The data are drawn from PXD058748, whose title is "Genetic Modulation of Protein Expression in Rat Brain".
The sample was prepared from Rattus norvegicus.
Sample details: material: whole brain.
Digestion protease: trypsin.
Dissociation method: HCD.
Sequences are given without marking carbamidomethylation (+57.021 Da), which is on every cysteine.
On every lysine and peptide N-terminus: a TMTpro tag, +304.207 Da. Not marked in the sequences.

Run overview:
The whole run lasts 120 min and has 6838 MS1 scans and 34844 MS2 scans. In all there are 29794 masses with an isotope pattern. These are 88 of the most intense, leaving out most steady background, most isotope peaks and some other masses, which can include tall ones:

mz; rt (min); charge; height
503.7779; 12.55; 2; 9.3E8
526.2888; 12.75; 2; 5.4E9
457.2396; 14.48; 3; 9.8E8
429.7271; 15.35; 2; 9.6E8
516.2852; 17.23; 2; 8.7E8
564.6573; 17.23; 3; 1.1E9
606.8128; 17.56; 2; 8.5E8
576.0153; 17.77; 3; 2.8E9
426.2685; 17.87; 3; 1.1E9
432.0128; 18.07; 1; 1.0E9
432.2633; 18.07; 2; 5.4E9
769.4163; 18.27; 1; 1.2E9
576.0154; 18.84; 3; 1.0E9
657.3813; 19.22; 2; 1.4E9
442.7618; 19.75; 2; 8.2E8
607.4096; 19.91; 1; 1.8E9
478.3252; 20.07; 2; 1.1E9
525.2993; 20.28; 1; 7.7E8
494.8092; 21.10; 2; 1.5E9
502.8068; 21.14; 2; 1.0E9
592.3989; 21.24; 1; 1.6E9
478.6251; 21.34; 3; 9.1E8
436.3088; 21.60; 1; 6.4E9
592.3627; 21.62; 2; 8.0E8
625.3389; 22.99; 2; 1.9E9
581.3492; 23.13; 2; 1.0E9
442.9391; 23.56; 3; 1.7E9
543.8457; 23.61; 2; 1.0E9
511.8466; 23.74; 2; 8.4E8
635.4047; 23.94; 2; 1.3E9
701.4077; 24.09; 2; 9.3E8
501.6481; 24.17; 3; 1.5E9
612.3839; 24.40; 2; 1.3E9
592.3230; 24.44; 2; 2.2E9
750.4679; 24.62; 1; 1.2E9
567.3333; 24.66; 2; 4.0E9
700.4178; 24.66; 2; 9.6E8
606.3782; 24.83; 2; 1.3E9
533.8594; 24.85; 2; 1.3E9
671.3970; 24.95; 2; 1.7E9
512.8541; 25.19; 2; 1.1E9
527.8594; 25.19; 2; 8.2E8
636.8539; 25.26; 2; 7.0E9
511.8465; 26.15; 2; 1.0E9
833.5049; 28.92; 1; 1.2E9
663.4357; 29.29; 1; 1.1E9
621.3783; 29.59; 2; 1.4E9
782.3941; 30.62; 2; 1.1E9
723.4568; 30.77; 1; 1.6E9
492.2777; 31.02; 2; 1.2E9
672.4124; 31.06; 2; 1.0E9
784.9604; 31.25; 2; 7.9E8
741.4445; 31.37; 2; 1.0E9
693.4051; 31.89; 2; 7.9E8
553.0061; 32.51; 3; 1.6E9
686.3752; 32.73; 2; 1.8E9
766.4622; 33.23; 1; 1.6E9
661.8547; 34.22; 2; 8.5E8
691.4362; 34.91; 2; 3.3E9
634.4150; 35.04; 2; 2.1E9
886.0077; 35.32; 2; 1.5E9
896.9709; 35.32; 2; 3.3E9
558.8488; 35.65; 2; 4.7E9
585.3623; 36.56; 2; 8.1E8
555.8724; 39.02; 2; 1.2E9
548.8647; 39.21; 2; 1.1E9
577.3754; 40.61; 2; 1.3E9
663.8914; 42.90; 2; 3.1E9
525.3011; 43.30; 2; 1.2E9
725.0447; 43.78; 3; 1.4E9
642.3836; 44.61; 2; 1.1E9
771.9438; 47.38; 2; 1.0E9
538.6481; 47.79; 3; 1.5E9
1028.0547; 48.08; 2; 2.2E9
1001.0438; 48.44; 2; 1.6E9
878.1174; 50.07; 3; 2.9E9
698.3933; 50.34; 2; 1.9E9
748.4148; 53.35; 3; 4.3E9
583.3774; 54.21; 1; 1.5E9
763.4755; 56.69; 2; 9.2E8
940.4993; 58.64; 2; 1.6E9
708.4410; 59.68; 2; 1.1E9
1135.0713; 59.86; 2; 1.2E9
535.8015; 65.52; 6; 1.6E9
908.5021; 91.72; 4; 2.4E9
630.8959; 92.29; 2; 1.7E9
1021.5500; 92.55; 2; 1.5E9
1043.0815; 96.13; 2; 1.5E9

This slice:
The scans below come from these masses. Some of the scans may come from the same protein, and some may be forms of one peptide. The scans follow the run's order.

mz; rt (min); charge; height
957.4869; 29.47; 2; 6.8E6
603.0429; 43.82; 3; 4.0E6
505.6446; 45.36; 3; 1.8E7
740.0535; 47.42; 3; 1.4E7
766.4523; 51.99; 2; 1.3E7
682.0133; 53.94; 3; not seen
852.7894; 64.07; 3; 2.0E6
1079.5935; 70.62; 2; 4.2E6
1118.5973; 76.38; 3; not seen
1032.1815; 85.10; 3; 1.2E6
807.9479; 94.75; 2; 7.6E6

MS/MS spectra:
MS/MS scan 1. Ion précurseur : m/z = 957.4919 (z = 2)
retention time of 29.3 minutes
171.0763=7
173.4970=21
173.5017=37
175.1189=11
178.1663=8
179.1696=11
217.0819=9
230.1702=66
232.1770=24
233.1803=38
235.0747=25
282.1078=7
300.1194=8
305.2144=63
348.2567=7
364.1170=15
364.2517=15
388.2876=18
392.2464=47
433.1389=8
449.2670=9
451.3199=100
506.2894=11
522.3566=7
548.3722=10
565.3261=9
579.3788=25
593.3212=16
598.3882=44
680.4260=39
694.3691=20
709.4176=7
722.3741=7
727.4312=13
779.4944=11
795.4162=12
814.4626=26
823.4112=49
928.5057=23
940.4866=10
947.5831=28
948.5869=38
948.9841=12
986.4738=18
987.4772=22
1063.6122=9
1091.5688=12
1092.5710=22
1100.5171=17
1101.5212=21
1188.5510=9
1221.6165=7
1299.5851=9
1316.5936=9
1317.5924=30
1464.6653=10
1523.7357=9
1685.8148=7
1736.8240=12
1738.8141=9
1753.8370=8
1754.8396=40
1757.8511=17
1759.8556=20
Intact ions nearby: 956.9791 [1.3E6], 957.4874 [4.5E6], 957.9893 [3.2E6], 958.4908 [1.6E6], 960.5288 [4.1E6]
Fragment assignments:
* 451.3199 = y1
* 305.2144 = tag ion
* 823.4112 = b6
* 392.2464 = b1
* 598.3882 = y2
* 814.4626 = y4
* 928.5057 = y5
* 1101.5212 = b8 13C
* 694.3691 = b5
* 986.4738 = b7
* 1100.5171 = b8
* 593.3212 = b4
* 364.2517 = a1
* 727.4312 = y3
* 795.4162 = a6
* 1091.5688 = y6
* 948.9841 = parent-NH3^2+
* 506.2894 = b3
* 565.3261 = a4
* 1316.5936 = b10
* 449.2670 = b2
* 709.4176 = y3-H2O
Putative IDs:
- SGGSTEYNSEFK (near certain, 99%)
Source protein: Ig-like domain-containing protein (A0ABK0LDU0)

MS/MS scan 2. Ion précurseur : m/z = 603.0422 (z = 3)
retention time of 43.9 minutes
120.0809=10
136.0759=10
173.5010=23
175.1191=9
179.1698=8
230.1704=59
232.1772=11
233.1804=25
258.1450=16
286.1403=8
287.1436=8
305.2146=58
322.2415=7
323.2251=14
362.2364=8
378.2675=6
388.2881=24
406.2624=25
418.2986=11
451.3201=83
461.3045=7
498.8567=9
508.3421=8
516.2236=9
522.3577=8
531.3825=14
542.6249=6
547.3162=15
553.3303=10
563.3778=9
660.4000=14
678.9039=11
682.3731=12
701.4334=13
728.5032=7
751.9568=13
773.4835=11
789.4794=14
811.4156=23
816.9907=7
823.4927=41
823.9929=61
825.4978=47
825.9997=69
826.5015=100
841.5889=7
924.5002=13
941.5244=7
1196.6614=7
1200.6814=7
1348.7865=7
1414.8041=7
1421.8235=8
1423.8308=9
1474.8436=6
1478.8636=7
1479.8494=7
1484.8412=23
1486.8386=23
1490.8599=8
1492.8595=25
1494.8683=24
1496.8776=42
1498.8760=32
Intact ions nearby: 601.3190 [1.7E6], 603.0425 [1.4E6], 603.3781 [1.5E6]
Fragment assignments:
* 451.3201 = y1
* 305.2146 = tag ion
* 406.2624 = b1
* 811.4156 = b4
* 701.4334 = y6^2+
* 924.5002 = b5
* 682.3731 = b3
* 678.9039 = b6^2+
* 553.3303 = b2
* 120.0809 = imm(F)
* 563.3778 = y4^2+
* 498.8567 = y3^2+
* 378.2675 = a1
Putative IDs:
- TFEELKK (very likely, 90%)
Source protein: Cell division cycle 5-like protein (Cdc5l, O08837)

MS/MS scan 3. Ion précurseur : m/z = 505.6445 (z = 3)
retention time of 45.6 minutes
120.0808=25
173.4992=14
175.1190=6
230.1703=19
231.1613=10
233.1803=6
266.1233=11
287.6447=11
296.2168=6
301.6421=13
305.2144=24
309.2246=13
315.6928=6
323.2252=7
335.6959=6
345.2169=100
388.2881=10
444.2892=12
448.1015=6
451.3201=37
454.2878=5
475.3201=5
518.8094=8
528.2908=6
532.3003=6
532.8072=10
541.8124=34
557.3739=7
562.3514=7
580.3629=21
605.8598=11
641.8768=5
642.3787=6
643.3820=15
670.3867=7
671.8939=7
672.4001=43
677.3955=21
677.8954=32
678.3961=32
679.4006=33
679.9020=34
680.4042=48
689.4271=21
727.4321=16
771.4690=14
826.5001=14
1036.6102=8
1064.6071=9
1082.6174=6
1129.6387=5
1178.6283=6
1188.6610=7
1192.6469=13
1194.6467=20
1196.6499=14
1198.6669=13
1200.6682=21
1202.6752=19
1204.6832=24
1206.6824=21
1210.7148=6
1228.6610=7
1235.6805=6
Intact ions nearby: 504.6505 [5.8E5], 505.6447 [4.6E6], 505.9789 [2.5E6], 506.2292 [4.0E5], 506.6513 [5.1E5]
Fragment assignments:
* 345.2169 = b3^2+
* 672.4001 = b3-NH3
* 451.3201 = y1
* 120.0808 = imm(F)
* 305.2144 = tag ion
* 580.3629 = y2
* 689.4271 = b3
* 727.4321 = y3
* 826.5001 = y4
* 771.4690 = b4-NH3
* 231.1613 = b1^2+
* 532.8072 = b6^2+
* 1064.6071 = b6
* 518.8094 = y6-H2O^2+
* 1036.6102 = y6-H2O
* 562.3514 = y2-H2O
* 557.3739 = b2-NH3
Putative IDs:
- RLDVFEK (near certain, 99%)
Source protein: 26S proteasome non-ATPase regulatory subunit 1 (Psmd1, O88761)

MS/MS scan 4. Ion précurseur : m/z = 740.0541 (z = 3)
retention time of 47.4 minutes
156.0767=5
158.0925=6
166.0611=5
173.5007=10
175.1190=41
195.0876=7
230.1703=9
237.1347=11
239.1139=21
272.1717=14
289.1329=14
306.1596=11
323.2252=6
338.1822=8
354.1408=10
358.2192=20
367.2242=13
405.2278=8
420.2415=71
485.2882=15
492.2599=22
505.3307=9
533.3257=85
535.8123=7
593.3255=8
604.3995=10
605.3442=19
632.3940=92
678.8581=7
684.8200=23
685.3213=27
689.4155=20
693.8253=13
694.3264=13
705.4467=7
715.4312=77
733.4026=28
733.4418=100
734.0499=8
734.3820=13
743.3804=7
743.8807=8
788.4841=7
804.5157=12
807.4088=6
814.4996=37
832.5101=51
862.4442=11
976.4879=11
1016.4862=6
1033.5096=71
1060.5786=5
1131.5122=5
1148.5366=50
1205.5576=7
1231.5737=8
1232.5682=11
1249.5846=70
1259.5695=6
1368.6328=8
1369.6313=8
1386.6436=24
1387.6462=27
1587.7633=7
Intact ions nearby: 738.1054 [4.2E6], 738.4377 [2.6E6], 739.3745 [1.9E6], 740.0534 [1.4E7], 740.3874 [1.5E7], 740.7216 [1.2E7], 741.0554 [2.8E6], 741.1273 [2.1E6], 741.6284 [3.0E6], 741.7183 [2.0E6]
Fragment assignments:
* 733.4418 = b4
* 632.3940 = b3
* 533.3257 = b2
* 715.4312 = b4-H2O
* 420.2415 = b1
* 1033.5096 = y9
* 1249.5846 = y11
* 832.5101 = b5
* 1148.5366 = y10
* 175.1190 = y1
* 814.4996 = b5-H2O
* 733.4026 = y6
* 1387.6462 = y12 13C
* 685.3213 = y12-H2O^2+ 13C
* 1386.6436 = y12
* 684.8200 = y12-H2O^2+
* 492.2599 = y4
* 239.1139 = internal HT
* 605.3442 = y5
* 485.2882 = b6^2+
* 289.1329 = y2-NH3
* 694.3264 = y12^2+ 13C
* 734.3820 = parent-NH3^3+
* 693.8253 = y12^2+
* 804.5157 = a5
* 237.1347 = internal VH
* 976.4879 = y8
* 862.4442 = y7
* 306.1596 = y2
* 1232.5682 = y11-NH3
* 604.3995 = a3
* 354.1408 = internal HTD
* 505.3307 = a2
* 405.2278 = y3
* 743.8807 = b11^2+ 13C
* 734.0499 = parent-H2O^3+
* 593.3255 = b8^2+
* 1369.6313 = y12-H2O 13C
* 338.1822 = internal TVH
* 1231.5737 = y11-H2O
* 1368.6328 = y12-H2O
* 743.3804 = b11^2+
* 705.4467 = a4
* 535.8123 = b7^2+
* 678.8581 = b10^2+
* 807.4088 = b12^2+
* 1016.4862 = y9-NH3
* 158.0925 = y1-NH3
* 1131.5122 = y10-NH3
Putative IDs:
- DLVTVHTDGNEQLSVMR (near certain, 99%)
Source protein: Echinoderm microtubule-associated protein-like 1 (Eml1, Q4V8C3)

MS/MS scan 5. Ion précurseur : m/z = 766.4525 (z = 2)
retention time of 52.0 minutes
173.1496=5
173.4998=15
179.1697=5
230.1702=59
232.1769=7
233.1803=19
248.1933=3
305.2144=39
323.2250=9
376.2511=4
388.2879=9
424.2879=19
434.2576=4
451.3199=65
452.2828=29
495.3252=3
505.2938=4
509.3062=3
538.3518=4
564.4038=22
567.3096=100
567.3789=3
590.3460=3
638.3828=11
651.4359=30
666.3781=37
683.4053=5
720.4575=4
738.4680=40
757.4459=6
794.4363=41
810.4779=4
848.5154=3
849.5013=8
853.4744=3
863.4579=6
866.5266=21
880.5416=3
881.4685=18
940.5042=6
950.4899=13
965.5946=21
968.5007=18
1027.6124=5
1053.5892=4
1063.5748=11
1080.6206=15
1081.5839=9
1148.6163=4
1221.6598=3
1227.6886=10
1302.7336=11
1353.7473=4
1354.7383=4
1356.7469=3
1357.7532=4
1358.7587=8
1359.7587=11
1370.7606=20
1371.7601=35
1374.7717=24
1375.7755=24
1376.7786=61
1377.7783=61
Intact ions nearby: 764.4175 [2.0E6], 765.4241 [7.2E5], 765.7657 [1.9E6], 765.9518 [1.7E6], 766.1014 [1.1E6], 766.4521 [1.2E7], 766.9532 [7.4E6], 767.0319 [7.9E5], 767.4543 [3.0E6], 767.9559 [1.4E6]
Fragment assignments:
* 567.3096 = b2
* 451.3199 = y1
* 794.4363 = b4
* 738.4680 = y4
* 305.2144 = tag ion
* 666.3781 = b3
* 651.4359 = y3
* 452.2828 = b1
* 564.4038 = y2
* 866.5266 = y5
* 965.5946 = y6
* 424.2879 = a1
* 968.5007 = b6
* 881.4685 = b5
* 1080.6206 = y7
* 950.4899 = b6-H2O
* 638.3828 = a3
* 1063.5748 = b7-H2O
* 1081.5839 = b7
* 849.5013 = y5-NH3
* 757.4459 = parent-H2O^2+
* 863.4579 = b5-H2O
* 940.5042 = a6
* 720.4575 = y4-H2O
* 1053.5892 = a7
* 853.4744 = a5
* 848.5154 = y5-H2O
Putative IDs:
- FDVQSSLK (near certain, 99%)
Source protein: Tripeptidyl-peptidase 2 (Tpp2, Q64560)

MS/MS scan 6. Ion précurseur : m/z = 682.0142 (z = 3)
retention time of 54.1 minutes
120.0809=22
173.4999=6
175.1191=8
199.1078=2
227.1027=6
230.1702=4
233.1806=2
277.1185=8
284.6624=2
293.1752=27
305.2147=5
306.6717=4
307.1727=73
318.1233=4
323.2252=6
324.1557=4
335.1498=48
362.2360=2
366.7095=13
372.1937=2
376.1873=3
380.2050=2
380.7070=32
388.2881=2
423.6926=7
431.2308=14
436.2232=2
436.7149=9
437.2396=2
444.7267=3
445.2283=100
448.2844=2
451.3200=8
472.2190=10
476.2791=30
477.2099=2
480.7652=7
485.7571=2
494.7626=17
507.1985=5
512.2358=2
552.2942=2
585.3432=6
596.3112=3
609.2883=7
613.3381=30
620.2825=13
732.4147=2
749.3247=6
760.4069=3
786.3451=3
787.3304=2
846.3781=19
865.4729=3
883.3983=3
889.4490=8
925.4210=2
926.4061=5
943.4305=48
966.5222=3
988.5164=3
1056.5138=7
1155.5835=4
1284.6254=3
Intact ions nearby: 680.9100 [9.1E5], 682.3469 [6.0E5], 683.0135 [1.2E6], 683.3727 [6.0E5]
Fragment assignments:
* 445.2283 = b5^2+
* 307.1727 = b3^2+
* 335.1498 = y2
* 943.4305 = y8
* 380.7070 = b4^2+
* 476.2791 = b2
* 613.3381 = b3
* 120.0809 = imm(F)
* 846.3781 = y7
* 494.7626 = b6^2+
* 620.2825 = y5
* 472.2190 = y8^2+
* 436.7149 = b5-NH3^2+
* 889.4490 = b5
* 277.1185 = internal FE
* 175.1191 = y1
* 609.2883 = internal PPELGD
* 423.6926 = y7^2+
* 1056.5138 = y9
* 585.3432 = a3
* 749.3247 = y6
* 227.1027 = internal PE
* 305.2147 = tag ion
* 926.4061 = y8-NH3
* 507.1985 = y4
* 324.1557 = internal PPE
* 1155.5835 = y10
* 318.1233 = y2-NH3
* 760.4069 = b4
* 988.5164 = b6
* 596.3112 = b3-NH3
* 376.1873 = internal FEV
* 1284.6254 = y11
* 372.1937 = b4-NH3^2+
* 199.1078 = internal PE-CO
* 362.2360 = b1
* 732.4147 = a4
* 485.7571 = b6-H2O^2+
* 448.2844 = a2
* 925.4210 = y8-H2O
* 512.2358 = internal PELGD
* 436.2232 = b5-H2O^2+
* 437.2396 = internal LPPE
Putative IDs:
- GNHFEVLPPELGDCR (near certain, 99%)
Source protein: Volume-regulated anion channel subunit LRRC8C (Lrrc8c, Q498T9)

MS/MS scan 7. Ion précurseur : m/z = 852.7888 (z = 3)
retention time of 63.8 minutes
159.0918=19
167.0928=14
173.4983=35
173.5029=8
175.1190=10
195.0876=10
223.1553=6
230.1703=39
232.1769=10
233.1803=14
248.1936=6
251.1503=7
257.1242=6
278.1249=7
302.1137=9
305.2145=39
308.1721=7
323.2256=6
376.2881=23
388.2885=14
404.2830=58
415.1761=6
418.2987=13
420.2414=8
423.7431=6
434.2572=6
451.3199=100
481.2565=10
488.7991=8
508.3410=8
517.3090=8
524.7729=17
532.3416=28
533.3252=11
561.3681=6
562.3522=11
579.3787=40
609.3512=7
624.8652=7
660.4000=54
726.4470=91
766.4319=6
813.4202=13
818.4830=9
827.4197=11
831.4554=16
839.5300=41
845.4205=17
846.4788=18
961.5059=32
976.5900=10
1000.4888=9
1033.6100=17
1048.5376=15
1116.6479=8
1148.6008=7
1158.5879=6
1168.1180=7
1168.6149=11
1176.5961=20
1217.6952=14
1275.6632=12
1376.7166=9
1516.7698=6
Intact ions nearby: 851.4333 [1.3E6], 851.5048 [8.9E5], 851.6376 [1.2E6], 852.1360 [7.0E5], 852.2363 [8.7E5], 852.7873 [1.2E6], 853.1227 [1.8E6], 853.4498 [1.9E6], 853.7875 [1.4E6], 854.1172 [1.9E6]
Fragment assignments:
* 451.3199 = y1
* 726.4470 = y3
* 404.2830 = b1
* 660.4000 = b3
* 839.5300 = y4
* 579.3787 = y2
* 305.2145 = tag ion
* 961.5059 = b5
* 532.3416 = b2
* 376.2881 = a1
* 1176.5961 = b7
* 159.0918 = imm(W)
* 846.4788 = b4
* 1033.6100 = y6
* 831.4554 = parent-CH4SO^3+
* 1048.5376 = b6
* 167.0928 = internal GH-CO
* 1217.6952 = y8-CH4SO
* 1275.6632 = b8
* 562.3522 = y2-NH3
* 195.0876 = internal GH
* 976.5900 = y5
* 302.1137 = internal WD
* 818.4830 = a4
* 1376.7166 = b9
* 1116.6479 = y7-CH4SO
* 488.7991 = y5^2+
* 517.3090 = y6^2+
* 251.1503 = internal HL
* 308.1721 = internal GHL
* 1148.6008 = a7
* 257.1242 = internal QQ
* 1158.5879 = b7-H2O
* 223.1553 = internal HL-CO
* 561.3681 = y2-H2O
* 1516.7698 = b11-CH4SO
Putative IDs:
- VQQWDSQVTM[+15.9949]GHLFQK (near certain, 99%)
Source protein: Active breakpoint cluster region-related protein (Abr, A0A0G2JTR4)

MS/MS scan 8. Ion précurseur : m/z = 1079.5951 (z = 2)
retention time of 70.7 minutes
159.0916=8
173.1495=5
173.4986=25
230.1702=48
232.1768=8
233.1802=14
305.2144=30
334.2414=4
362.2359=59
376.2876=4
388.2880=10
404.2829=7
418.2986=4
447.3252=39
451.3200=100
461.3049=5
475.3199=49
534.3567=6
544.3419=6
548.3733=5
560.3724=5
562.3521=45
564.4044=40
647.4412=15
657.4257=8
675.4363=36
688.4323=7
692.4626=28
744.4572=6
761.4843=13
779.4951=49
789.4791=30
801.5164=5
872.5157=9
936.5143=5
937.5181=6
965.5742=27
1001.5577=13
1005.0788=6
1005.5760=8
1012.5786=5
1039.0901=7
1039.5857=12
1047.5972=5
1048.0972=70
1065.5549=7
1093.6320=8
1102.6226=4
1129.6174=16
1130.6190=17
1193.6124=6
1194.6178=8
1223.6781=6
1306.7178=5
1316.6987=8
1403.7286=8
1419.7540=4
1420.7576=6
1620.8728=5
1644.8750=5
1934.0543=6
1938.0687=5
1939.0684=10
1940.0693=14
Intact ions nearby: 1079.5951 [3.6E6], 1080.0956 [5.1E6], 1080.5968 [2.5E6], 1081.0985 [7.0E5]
Fragment assignments:
* 451.3200 = y1
* 362.2359 = b1
* 475.3199 = b2
* 779.4951 = y4
* 562.3521 = b3
* 564.4044 = y2
* 447.3252 = a2
* 675.4363 = b4
* 789.4791 = b5
* 305.2144 = tag ion
* 692.4626 = y3
* 965.5742 = y5
* 1130.6190 = b8-CH4SO 13C
* 1129.6174 = b8-CH4SO
* 647.4412 = a4
* 1001.5577 = b7-CH4SO
* 761.4843 = y4-H2O
* 872.5157 = b6-CH4SO
* 159.0916 = imm(W)
* 1194.6178 = b8 13C
* 657.4257 = b4-H2O
* 1093.6320 = y6
* 1065.5549 = b7
* 1193.6124 = b8
* 1420.7576 = y9-CH4SO 13C
* 544.3419 = b3-H2O
* 534.3567 = a3
* 1047.5972 = parent-CH4SO^2+
* 936.5143 = b6
* 1419.7540 = y9-CH4SO
* 334.2414 = a1
Putative IDs:
- GISLNM[+15.9949]EQWSQLK (near certain, 99%)
Source protein: Activated RNA polymerase II transcriptional coactivator p15 (Sub1, Q63396)

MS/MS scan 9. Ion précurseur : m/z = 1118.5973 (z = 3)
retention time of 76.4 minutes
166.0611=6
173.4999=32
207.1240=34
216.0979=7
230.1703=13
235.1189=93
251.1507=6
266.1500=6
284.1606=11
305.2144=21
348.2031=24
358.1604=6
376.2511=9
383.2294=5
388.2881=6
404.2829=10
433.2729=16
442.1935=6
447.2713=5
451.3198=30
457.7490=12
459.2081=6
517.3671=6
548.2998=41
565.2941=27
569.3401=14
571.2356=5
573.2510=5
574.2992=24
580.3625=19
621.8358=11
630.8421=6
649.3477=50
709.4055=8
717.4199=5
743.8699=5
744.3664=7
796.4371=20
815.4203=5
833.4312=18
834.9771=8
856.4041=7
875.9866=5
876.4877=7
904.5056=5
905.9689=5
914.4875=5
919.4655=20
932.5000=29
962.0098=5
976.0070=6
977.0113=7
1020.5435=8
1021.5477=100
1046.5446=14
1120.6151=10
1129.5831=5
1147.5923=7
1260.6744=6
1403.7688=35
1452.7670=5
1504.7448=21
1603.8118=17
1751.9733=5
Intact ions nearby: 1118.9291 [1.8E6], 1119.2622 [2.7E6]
Fragment assignments:
* 1021.5477 = y6
* 235.1189 = internal PH
* 649.3477 = b3
* 548.2998 = b2
* 1403.7688 = y10
* 207.1240 = internal PH-CO
* 451.3198 = y1
* 932.5000 = b6
* 348.2031 = internal PHL
* 1504.7448 = b11
* 305.2144 = tag ion
* 919.4655 = b14^2+
* 796.4371 = y4
* 580.3625 = y2
* 833.4312 = b5
* 1603.8118 = b12
* 433.2729 = b1
* 1046.5446 = b7
* 284.1606 = internal PSV
* 1120.6151 = y7
* 709.4055 = y3
* 1147.5923 = b8
* 876.4877 = y13^2+ 13C
* 216.0979 = internal NT
* 976.0070 = b15^2+
* 442.1935 = internal PQSE
* 358.1604 = internal LED
* 1260.6744 = b9
* 251.1507 = internal HL
* 266.1500 = internal PSV-H2O
* 459.2081 = internal TLED
* 914.4875 = b6-H2O
* 447.2713 = internal VPHL
* 875.9866 = y13^2+
* 904.5056 = a6
* 383.2294 = internal PSVV
* 1129.5831 = b8-H2O
* 815.4203 = b5-H2O
* 571.2356 = internal PQSEE
Putative IDs:
- QDTPSVNTLEDVPHLPSVVPQSEEK (near certain, 99%)
Source protein: A-kinase anchor protein 13 (Akap13, F1M3G7)

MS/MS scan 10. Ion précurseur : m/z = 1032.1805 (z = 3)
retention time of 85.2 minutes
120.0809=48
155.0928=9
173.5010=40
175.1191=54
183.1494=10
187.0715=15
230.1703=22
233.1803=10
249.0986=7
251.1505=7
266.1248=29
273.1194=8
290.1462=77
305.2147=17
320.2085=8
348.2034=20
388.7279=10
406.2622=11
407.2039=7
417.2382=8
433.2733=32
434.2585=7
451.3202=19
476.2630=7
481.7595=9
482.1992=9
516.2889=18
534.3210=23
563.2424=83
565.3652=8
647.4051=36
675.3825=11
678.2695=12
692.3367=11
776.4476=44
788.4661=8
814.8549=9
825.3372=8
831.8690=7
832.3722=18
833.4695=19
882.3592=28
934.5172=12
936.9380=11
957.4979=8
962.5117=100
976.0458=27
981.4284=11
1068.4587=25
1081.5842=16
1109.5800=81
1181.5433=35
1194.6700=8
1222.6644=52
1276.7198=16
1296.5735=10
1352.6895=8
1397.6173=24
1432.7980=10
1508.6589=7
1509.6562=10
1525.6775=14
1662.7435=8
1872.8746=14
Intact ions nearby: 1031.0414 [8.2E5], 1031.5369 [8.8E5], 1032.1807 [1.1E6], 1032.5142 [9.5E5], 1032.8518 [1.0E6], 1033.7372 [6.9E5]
Fragment assignments:
* 962.5117 = b6
* 563.2424 = y5
* 1109.5800 = b7
* 290.1462 = y2
* 175.1191 = y1
* 1222.6644 = b8
* 120.0809 = imm(F)
* 776.4476 = b4
* 647.4051 = b3
* 1181.5433 = y11
* 433.2733 = b1
* 266.1248 = internal HQ
* 882.3592 = y8
* 1068.4587 = y10
* 1397.6173 = y13
* 534.3210 = b2
* 348.2034 = internal PLH
* 833.4695 = b5
* 305.2147 = tag ion
* 1081.5842 = a7
* 187.0715 = internal EG
* 1525.6775 = y14
* 1872.8746 = y17
* 678.2695 = y6
* 934.5172 = a6
* 936.9380 = y17^2+
* 981.4284 = y9
* 692.3367 = internal PLHQTD
* 1509.6562 = y14-NH3 13C
* 1296.5735 = y12
* 1432.7980 = b10
* 482.1992 = internal HQTD
* 957.4979 = b14^2+
* 1194.6700 = a8
* 825.3372 = y7
* 1662.7435 = y15
* 273.1194 = y2-NH3
* 1508.6589 = y14-NH3
* 476.2630 = internal PLHQ
* 251.1505 = internal LH
* 831.8690 = y15^2+
Putative IDs:
- QTLEGEFIPLHQTDLSVGFDTGDDR (near certain, 99%)
Source protein: G protein-activated inward rectifier potassium channel 3 (Kcnj9, Q63511)

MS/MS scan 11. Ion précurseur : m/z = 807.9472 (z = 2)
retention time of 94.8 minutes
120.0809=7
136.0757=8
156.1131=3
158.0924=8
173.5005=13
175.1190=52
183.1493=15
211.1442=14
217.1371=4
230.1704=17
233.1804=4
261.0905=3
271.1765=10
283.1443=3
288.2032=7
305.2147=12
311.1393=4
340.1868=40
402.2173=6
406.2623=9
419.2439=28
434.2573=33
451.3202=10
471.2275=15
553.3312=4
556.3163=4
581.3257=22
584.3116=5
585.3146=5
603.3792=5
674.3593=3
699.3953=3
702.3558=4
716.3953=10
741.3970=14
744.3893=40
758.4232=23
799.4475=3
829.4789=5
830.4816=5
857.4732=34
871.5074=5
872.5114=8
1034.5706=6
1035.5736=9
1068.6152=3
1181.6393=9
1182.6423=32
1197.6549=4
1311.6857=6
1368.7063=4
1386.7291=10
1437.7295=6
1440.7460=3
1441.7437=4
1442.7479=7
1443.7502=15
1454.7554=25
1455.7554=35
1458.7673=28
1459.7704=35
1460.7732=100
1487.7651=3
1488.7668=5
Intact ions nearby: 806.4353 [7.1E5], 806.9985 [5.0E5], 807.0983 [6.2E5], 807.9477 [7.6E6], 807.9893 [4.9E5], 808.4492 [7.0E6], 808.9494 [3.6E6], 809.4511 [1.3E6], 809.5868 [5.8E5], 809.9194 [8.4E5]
Fragment assignments:
* 175.1190 = y1
* 744.3893 = b3
* 340.1868 = internal PLE
* 857.4732 = b4
* 434.2573 = b1
* 419.2439 = y3
* 758.4232 = y6
* 581.3257 = b2
* 471.2275 = internal PLEM
* 741.3970 = y6-NH3
* 305.2147 = tag ion
* 716.3953 = a3
* 271.1765 = y2-NH3
* 1181.6393 = y9
* 406.2623 = a1
* 158.0924 = y1-NH3
* 136.0757 = imm(Y)
* 120.0809 = imm(F)
* 288.2032 = y2
* 1034.5706 = y8
* 402.2173 = y3-NH3
* 871.5074 = y7
* 830.4816 = a4 13C
* 829.4789 = a4
* 584.3116 = internal PLEML
* 553.3312 = a2
Putative IDs:
- EFYIPLEMLR (near certain, 99%)
Source protein: Phosphatidylinositol 4-kinase alpha (Pi4ka, O08662)

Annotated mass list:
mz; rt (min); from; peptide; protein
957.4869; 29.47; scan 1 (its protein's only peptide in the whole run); SGGSTEYNSEFK; Ig-like domain-containing protein (A0ABK0LDU0) (rests on one peptide)
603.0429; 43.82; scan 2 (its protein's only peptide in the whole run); TFEELKK; Cdc5l (rests on one peptide)
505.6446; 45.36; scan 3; RLDVFEK; Psmd1
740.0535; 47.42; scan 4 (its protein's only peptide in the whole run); DLVTVHTDGNEQLSVMR; Eml1 (rests on one peptide)
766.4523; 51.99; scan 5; FDVQSSLK; Tpp2
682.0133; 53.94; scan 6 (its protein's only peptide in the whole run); GNHFEVLPPELGDCR; Lrrc8c (rests on one peptide)
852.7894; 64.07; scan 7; VQQWDSQVTM[+15.9949]GHLFQK; Abr
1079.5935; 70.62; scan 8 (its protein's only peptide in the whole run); GISLNM[+15.9949]EQWSQLK; Sub1 (rests on one peptide)
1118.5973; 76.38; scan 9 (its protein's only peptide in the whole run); QDTPSVNTLEDVPHLPSVVPQSEEK; Akap13 (rests on one peptide)
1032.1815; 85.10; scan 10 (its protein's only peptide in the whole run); QTLEGEFIPLHQTDLSVGFDTGDDR; Kcnj9 (rests on one peptide)
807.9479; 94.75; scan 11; EFYIPLEMLR; Pi4ka